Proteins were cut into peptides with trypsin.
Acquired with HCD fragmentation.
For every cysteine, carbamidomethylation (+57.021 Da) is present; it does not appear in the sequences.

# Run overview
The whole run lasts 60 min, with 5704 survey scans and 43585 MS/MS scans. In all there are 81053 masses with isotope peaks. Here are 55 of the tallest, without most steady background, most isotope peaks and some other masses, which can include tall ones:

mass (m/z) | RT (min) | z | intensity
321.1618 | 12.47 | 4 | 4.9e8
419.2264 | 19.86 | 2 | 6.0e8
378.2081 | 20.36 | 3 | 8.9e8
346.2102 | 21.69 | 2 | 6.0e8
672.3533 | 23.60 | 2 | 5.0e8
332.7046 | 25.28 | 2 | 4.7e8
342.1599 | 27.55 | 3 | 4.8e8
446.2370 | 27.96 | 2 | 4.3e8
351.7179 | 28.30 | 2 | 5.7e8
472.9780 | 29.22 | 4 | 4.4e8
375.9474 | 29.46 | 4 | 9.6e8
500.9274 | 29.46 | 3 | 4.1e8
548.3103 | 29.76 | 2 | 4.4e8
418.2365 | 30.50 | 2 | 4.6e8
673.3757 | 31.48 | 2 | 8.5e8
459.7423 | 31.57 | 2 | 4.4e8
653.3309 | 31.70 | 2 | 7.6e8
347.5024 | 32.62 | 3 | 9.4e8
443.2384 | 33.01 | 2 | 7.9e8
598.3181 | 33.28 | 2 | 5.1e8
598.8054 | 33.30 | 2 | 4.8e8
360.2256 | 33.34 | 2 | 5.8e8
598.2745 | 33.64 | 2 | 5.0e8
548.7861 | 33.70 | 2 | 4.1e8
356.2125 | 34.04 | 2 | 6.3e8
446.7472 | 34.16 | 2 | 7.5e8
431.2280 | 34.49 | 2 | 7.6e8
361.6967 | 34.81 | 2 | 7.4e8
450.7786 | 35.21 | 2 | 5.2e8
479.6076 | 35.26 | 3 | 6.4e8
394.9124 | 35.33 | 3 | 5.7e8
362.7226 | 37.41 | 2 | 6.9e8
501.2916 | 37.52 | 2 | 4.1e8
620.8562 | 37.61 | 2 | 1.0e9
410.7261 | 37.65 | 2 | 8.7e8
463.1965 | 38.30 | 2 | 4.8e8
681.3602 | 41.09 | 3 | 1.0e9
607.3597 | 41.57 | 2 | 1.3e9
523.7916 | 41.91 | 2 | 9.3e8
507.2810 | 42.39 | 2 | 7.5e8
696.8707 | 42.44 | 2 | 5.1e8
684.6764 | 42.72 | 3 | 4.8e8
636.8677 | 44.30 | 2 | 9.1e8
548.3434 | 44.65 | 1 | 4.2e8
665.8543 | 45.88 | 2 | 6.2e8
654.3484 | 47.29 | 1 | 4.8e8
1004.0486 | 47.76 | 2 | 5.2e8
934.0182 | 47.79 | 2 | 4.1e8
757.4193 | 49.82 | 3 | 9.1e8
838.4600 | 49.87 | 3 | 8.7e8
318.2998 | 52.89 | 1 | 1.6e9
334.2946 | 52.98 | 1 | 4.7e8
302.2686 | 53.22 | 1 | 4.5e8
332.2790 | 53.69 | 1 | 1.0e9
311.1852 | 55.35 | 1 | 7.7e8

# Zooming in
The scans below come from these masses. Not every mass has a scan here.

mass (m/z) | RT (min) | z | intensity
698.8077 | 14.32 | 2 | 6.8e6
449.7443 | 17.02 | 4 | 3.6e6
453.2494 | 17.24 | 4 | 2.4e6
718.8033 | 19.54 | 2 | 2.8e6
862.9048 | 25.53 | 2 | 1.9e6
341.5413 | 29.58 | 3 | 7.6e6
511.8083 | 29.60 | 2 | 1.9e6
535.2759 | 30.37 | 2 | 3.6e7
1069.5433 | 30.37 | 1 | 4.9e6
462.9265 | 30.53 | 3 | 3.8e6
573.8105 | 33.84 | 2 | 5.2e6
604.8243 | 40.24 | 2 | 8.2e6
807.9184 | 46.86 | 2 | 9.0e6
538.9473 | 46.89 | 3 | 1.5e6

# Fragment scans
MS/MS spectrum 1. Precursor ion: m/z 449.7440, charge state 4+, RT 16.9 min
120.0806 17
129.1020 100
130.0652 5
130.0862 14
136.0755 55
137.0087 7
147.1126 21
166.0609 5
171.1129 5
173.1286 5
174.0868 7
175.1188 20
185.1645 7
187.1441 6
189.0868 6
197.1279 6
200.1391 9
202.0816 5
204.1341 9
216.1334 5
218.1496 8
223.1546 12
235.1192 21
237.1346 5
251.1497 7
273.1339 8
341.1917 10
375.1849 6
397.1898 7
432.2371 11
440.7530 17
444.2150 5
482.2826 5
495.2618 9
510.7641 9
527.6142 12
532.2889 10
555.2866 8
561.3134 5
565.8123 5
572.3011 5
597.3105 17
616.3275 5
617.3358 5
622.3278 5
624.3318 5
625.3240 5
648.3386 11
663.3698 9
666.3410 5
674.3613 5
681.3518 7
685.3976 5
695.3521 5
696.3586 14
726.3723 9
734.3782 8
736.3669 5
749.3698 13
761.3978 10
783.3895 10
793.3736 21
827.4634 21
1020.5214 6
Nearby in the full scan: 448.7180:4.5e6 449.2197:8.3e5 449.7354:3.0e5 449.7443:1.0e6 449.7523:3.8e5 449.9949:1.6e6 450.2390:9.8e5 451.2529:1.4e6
Putative IDs: {"SKPHVNIGTIGHVDHGK": "98%"}
Ion assignments:
129.1020 → y1-H2O
147.1126 → y1
130.0862 → y1-NH3
749.3698 → y7
527.6142 → y15+++
432.2371 → b4-H2O
532.2889 → b5-NH3
341.1917 → y3
204.1341 → y2
510.7641 → y10++
495.2618 → y14+++
555.2866 → y5
375.1849 → y7++
1020.5214 → y10
624.3318 → y12++
216.1334 → b2
561.3134 → internal PHVNI

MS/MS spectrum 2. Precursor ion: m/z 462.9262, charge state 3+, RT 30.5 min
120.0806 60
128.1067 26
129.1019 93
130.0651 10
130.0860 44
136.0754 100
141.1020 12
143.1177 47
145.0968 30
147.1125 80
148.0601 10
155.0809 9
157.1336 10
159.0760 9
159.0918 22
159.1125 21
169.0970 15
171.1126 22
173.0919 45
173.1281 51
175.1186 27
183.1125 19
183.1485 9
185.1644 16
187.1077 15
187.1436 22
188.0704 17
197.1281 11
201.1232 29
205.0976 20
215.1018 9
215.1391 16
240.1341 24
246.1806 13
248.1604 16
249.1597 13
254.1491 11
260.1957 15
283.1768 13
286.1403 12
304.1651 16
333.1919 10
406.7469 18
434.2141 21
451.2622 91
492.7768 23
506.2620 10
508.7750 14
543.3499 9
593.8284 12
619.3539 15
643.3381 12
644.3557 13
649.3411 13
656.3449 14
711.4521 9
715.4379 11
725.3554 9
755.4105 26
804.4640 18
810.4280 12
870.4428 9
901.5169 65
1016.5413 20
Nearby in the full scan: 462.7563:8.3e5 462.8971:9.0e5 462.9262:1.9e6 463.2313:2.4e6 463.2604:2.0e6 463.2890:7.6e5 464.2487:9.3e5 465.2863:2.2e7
Putative IDs: {"VTAVDPGKIEMVK": "99%"}
Ion assignments:
129.1019 → y1-H2O
451.2622 → y8++
147.1125 → y1
901.5169 → y8
173.1281 → a2
130.0860 → y1-NH3
201.1232 → b2
1016.5413 → y9
183.1125 → b2-H2O
804.4640 → y7
619.3539 → y5
508.7750 → y9++
656.3449 → internal PGKIEM
644.3557 → y12++
246.1806 → y2
283.1768 → internal PGK
286.1403 → internal AVD
593.8284 → y11++
254.1491 → b3-H2O
506.2620 → y4

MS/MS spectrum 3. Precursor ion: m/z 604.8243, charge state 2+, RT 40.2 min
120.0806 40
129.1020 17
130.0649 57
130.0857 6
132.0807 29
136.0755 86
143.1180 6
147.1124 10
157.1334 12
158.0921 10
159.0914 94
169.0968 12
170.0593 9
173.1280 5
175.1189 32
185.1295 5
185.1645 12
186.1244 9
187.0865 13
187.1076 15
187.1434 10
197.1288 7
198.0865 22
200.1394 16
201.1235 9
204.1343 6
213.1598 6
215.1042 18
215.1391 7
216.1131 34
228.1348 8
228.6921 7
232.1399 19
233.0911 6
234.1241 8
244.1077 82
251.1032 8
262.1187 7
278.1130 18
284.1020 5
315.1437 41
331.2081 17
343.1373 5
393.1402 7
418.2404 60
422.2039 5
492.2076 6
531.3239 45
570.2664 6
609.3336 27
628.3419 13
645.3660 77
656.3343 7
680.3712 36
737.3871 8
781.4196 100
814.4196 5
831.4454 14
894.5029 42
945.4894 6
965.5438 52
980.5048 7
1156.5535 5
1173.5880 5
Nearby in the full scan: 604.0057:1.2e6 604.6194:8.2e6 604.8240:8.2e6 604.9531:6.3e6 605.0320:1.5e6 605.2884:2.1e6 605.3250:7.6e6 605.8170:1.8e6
Putative IDs: {"GWAITAGLTYR": "99%"}
Ion assignments:
781.4196 → y7
159.0914 → Imm-W
136.0755 → Imm-Y
244.1077 → b2
965.5438 → y9
894.5029 → y8
315.1437 → b3
680.3712 → y6
216.1131 → a2
175.1189 → y1
609.3336 → y5
157.1334 → internal AI-CO
187.1434 → internal IT-CO
158.0921 → y1-NH3
197.1288 → internal IT-H2O
215.1391 → internal IT
185.1295 → internal AI
422.2039 → y3-NH3

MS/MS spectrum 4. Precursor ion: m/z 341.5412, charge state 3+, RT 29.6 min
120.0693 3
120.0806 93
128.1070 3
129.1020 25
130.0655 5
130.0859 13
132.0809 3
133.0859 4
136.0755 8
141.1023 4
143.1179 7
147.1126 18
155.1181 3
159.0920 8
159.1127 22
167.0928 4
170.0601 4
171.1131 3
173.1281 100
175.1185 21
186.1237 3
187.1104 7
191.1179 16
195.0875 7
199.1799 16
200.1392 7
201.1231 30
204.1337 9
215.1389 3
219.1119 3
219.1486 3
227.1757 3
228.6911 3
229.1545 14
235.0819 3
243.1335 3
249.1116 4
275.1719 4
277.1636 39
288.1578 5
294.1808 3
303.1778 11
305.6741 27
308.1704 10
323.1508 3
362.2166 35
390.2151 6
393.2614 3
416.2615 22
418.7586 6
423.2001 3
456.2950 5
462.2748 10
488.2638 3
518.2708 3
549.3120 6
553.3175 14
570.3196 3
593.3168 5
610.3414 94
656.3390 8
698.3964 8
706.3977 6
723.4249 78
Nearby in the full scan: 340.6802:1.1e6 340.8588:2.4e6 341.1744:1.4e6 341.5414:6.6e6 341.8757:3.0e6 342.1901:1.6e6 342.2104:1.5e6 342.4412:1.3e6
Putative IDs: {"VSILGHLQR": "99%"}
Ion assignments:
173.1281 → internal SI-CO
610.3414 → y5
723.4249 → y6
277.1636 → y4++
362.2166 → y6++
201.1231 → internal SI
305.6741 → y5++
416.2615 → y3
159.1127 → a2
175.1185 → y1
199.1799 → internal IL-CO
553.3175 → y4
303.1778 → y2
462.2748 → y8++
308.1704 → internal LGH
195.0875 → internal GH
187.1104 → b2
143.1179 → internal LG-CO
418.7586 → y7++
706.3977 → y6-NH3
593.3168 → y5-NH3
167.0928 → internal GH-CO
171.1131 → internal LG
227.1757 → internal IL

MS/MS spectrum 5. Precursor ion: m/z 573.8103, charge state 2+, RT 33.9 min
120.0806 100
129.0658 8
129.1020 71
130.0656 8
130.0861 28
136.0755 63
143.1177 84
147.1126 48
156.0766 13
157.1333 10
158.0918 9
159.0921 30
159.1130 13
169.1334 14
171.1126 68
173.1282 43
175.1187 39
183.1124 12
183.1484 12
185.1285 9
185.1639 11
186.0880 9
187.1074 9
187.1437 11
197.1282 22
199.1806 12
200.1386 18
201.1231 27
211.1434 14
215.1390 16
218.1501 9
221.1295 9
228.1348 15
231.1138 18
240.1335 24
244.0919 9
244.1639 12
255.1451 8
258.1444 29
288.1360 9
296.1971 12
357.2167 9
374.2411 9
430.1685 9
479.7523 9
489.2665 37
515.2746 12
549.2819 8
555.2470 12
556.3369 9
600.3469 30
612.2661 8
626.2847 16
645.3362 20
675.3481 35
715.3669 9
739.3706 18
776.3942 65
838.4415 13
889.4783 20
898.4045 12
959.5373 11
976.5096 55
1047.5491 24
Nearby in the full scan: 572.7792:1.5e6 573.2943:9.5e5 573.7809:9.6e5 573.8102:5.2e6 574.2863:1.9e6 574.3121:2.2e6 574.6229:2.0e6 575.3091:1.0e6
Putative IDs: {"VASLTWDQVK": "99%"}
Ion assignments:
143.1177 → a2
129.1020 → y1-H2O
171.1126 → b2
776.3942 → y6
976.5096 → y8
147.1126 → y1
173.1282 → internal SL-CO
489.2665 → y4
675.3481 → y5
159.0921 → Imm-W
258.1444 → b3
130.0861 → y1-NH3
201.1231 → internal SL
240.1335 → b3-H2O
1047.5491 → y9
197.1282 → internal LT-H2O
889.4783 → y7
200.1386 → internal QV-CO
215.1390 → internal LT
228.1348 → internal QV
183.1124 → internal SL-H2O
515.2746 → y9-H2O++
187.1437 → internal LT-CO
288.1360 → internal TW
244.0919 → internal DQ
374.2411 → y3
357.2167 → y3-NH3
479.7523 → y8-H2O++

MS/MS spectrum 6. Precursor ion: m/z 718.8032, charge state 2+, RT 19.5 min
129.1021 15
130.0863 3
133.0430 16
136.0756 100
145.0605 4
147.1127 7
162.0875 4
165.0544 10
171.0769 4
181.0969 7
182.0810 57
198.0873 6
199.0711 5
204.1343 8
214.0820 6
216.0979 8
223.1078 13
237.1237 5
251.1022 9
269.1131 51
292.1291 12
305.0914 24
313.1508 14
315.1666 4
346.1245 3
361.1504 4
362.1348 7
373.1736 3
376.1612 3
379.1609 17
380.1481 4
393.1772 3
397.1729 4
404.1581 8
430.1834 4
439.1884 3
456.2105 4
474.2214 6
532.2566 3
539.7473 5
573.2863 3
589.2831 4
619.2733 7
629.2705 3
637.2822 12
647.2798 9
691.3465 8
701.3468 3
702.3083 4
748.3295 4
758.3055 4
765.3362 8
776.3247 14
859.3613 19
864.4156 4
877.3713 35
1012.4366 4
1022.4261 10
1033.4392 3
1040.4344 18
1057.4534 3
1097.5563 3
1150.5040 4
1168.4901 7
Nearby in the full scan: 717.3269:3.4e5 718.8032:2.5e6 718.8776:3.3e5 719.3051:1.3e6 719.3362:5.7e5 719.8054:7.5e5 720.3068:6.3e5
Putative IDs: {"SGCVKDETYQSY": "99%"}
Ion assignments:
136.0756 → Imm-Y
182.0810 → y1
269.1131 → y2
877.3713 → b8
305.0914 → b3
859.3613 → b8-H2O
1040.4344 → b9
379.1609 → y3-H2O
133.0430 → Imm-C(cam)
776.3247 → b7
292.1291 → internal YQ
1022.4261 → b9-H2O
251.1022 → y2-H2O
647.2798 → b6
404.1581 → b4
216.0979 → internal QS
1168.4901 → b10
474.2214 → internal KDET
198.0873 → internal QS-H2O
380.1481 → y3-NH3
145.0605 → b2
430.1834 → b8-H2O++
748.3295 → a7
758.3055 → b7-H2O
397.1729 → y3
1012.4366 → a9
1033.4392 → y8
439.1884 → b8++
373.1736 → internal KDE
532.2566 → b5
629.2705 → b6-H2O
393.1772 → internal TYQ
346.1245 → internal DET

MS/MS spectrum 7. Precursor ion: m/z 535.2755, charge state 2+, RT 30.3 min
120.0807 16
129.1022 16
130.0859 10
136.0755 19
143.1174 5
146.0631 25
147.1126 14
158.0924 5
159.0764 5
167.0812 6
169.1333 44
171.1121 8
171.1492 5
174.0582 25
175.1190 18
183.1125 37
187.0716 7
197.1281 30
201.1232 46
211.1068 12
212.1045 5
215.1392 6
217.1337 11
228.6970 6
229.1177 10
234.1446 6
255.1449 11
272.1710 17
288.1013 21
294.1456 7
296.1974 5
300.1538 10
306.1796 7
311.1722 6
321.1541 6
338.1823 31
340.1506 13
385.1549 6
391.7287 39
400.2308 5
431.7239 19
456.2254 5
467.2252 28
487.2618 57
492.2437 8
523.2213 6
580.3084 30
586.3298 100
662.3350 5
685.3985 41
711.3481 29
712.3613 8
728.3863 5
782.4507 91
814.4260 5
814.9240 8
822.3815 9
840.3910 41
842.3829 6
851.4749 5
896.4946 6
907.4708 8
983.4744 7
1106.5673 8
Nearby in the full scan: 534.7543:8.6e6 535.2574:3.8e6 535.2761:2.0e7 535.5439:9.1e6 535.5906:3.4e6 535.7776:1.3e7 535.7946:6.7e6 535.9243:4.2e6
Putative IDs: {"(ac)-MNPVVSQPR": "99%"}
Ion assignments:
586.3298 → y5
782.4507 → y7
487.2618 → y4
169.1333 → internal PV-CO
685.3985 → y6
391.7287 → y7++
197.1281 → internal PV
146.0631 → a1
174.0582 → b1
288.1013 → b2
175.1190 → y1
272.1710 → y2
255.1449 → y2-NH3
385.1549 → b3
896.4946 → y8
311.1722 → internal NPV
296.1974 → internal PVV
158.0924 → y1-NH3
400.2308 → y3
212.1045 → internal NP

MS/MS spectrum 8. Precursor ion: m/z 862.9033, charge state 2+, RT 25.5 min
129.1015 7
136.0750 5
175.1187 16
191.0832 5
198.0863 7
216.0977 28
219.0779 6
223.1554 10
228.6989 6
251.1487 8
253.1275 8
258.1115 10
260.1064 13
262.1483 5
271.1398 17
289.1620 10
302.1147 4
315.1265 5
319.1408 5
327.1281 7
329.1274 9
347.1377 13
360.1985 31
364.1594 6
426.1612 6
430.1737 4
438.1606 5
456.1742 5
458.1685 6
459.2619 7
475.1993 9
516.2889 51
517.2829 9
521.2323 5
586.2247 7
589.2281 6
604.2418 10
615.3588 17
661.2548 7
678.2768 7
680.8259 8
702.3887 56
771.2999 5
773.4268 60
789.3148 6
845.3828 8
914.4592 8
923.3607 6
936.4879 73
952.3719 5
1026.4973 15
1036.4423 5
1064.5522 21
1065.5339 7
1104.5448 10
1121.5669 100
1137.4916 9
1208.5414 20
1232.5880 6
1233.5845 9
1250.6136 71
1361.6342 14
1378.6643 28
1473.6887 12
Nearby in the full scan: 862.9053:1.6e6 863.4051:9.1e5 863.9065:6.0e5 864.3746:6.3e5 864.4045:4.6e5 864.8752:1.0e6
Putative IDs: {"AGSMQEGQYASVGVANR": "99%"}
Ion assignments:
1121.5669 → y11
936.4879 → y9
1250.6136 → y12
773.4268 → y8
702.3887 → y7
516.2889 → y5
360.1985 → y3
216.0977 → b3
1378.6643 → y13
1064.5522 → y10
615.3588 → y6
175.1187 → y1
1361.6342 → y13-NH3
260.1064 → internal MQ
347.1377 → b4
289.1620 → y2
604.2418 → b6
1104.5448 → y11-NH3
475.1993 → b5
329.1274 → b4-H2O
1233.5845 → y12-NH3
680.8259 → y13-H2O++
198.0863 → b3-H2O
586.2247 → b6-H2O
459.2619 → y4
661.2548 → b7
1232.5880 → y12-H2O
789.3148 → b8
219.0779 → internal SM
458.1685 → b5-NH3
136.0750 → Imm-Y
191.0832 → internal SM-CO
319.1408 → a4
952.3719 → b9
771.2999 → b8-H2O

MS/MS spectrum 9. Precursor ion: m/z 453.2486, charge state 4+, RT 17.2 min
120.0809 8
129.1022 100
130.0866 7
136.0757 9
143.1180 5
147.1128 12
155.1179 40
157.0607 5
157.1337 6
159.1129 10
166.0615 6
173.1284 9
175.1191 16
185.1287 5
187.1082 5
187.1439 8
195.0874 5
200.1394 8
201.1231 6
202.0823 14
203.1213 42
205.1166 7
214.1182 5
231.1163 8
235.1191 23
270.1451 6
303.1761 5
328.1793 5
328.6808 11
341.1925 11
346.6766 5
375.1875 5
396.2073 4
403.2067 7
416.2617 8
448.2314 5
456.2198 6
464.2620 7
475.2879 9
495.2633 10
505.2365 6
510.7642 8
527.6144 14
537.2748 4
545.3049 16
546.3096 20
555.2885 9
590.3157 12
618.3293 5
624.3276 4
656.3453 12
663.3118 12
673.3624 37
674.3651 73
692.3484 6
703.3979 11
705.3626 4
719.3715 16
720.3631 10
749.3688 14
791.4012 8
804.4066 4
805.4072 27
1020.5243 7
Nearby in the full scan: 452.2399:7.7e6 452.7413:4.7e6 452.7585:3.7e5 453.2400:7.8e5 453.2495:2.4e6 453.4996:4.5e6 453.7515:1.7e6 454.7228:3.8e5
Putative IDs: {"TKPHVNIGTIGHVDHGK": "80%", "TKPHLNVGTIGHVDHGK": "10%"}
The evidence is split between these peptides.
Ion assignments for the first candidate:
129.1022 → y1-H2O
527.6144 → y15+++
749.3688 → y7
147.1128 → y1
341.1925 → y3
495.2633 → y14+++
555.2885 → y5
510.7642 → y10++
1020.5243 → y10
464.2620 → b4
130.0866 → y1-NH3
692.3484 → y6
456.2198 → y4
346.6766 → y6++
187.1082 → y2-NH3
375.1875 → y7++
624.3276 → y12++
537.2748 → y5-H2O

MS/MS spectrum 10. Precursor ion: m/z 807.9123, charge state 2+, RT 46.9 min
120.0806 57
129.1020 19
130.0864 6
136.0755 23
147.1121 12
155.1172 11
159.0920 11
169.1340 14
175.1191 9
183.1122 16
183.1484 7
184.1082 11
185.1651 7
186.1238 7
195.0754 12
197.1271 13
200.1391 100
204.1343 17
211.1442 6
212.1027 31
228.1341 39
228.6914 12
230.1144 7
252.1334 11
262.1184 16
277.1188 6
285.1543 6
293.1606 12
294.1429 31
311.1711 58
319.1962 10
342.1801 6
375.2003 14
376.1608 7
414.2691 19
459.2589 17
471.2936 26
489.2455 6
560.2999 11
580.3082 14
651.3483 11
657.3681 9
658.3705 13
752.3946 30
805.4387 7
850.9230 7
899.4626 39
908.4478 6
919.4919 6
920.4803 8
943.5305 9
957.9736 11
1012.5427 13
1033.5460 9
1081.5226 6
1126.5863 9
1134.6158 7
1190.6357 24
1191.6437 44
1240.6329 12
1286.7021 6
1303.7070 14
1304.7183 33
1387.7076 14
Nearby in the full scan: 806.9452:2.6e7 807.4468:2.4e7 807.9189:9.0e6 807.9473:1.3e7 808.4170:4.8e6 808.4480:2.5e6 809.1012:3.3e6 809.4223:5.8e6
Putative IDs: {"NIFNNLFTANFTAK": "90%"}
Ion assignments:
200.1391 → a2
120.0806 → Imm-F
228.1341 → b2
899.4626 → y8
752.3946 → y7
129.1020 → y1-H2O
1387.7076 → y12
580.3082 → y5
375.2003 → b3
1012.5427 → y9
147.1121 → y1
1240.6329 → y11
651.3483 → y6
319.1962 → y3
1126.5863 → y10
376.1608 → internal FNN
489.2455 → b4
130.0864 → y1-NH3

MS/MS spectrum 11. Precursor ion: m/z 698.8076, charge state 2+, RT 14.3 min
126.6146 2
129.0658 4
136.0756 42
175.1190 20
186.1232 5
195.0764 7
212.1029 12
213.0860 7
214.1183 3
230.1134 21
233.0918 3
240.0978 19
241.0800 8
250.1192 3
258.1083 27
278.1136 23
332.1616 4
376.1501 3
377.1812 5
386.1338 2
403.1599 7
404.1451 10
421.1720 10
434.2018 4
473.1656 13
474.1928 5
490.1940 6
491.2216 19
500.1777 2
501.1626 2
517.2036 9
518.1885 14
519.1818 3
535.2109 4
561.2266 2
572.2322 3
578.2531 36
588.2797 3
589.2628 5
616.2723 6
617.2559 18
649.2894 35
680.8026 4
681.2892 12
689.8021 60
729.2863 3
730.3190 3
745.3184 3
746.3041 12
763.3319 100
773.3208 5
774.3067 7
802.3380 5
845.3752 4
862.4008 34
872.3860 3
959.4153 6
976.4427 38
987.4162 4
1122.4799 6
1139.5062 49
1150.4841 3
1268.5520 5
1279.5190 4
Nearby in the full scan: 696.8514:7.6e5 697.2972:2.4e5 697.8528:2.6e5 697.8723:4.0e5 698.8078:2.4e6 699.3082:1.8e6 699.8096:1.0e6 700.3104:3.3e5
Putative IDs: {"QEYNVNASGGSDR": "99%"}
Ion assignments:
763.3319 → y8
689.8021 → precursor-H2O++
1139.5062 → y11
136.0756 → Imm-Y
976.4427 → y10
578.2531 → y6
649.2894 → y7
862.4008 → y9
258.1083 → b2
278.1136 → internal YN
230.1134 → a2
175.1190 → y1
491.2216 → y5
240.0978 → b2-H2O
617.2559 → b5-NH3
518.1885 → b4-NH3
746.3041 → y8-NH3
404.1451 → b3-NH3
421.1720 → b3
517.2036 → b4-H2O
241.0800 → b2-NH3
403.1599 → b3-H2O
959.4153 → y10-NH3
616.2723 → b5-H2O
1122.4799 → y11-NH3
1268.5520 → y12
474.1928 → y5-NH3
802.3380 → b7-NH3
377.1812 → y3
186.1232 → internal NV-CO
434.2018 → y4
845.3752 → y9-NH3
535.2109 → b4
214.1183 → internal NV
745.3184 → y8-H2O
730.3190 → b6-H2O
250.1192 → internal YN-CO
561.2266 → y6-NH3

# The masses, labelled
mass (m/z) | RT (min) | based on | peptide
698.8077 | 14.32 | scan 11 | QEYNVNASGGSDR
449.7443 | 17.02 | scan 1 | SKPHVNIGTIGHVDHGK
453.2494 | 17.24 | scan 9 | TKPHVNIGTIGHVDHGK (uncertain)
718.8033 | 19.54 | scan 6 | SGCVKDETYQSY
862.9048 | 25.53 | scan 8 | AGSMQEGQYASVGVANR
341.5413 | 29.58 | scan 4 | VSILGHLQR
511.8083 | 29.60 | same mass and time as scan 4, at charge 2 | VSILGHLQR
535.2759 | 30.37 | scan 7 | (ac)-MNPVVSQPR
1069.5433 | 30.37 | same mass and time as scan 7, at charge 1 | (ac)-MNPVVSQPR
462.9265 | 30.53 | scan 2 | VTAVDPGKIEMVK
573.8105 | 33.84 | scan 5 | VASLTWDQVK
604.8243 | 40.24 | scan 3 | GWAITAGLTYR
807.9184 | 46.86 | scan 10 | NIFNNLFTANFTAK
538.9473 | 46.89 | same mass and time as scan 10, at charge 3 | NIFNNLFTANFTAK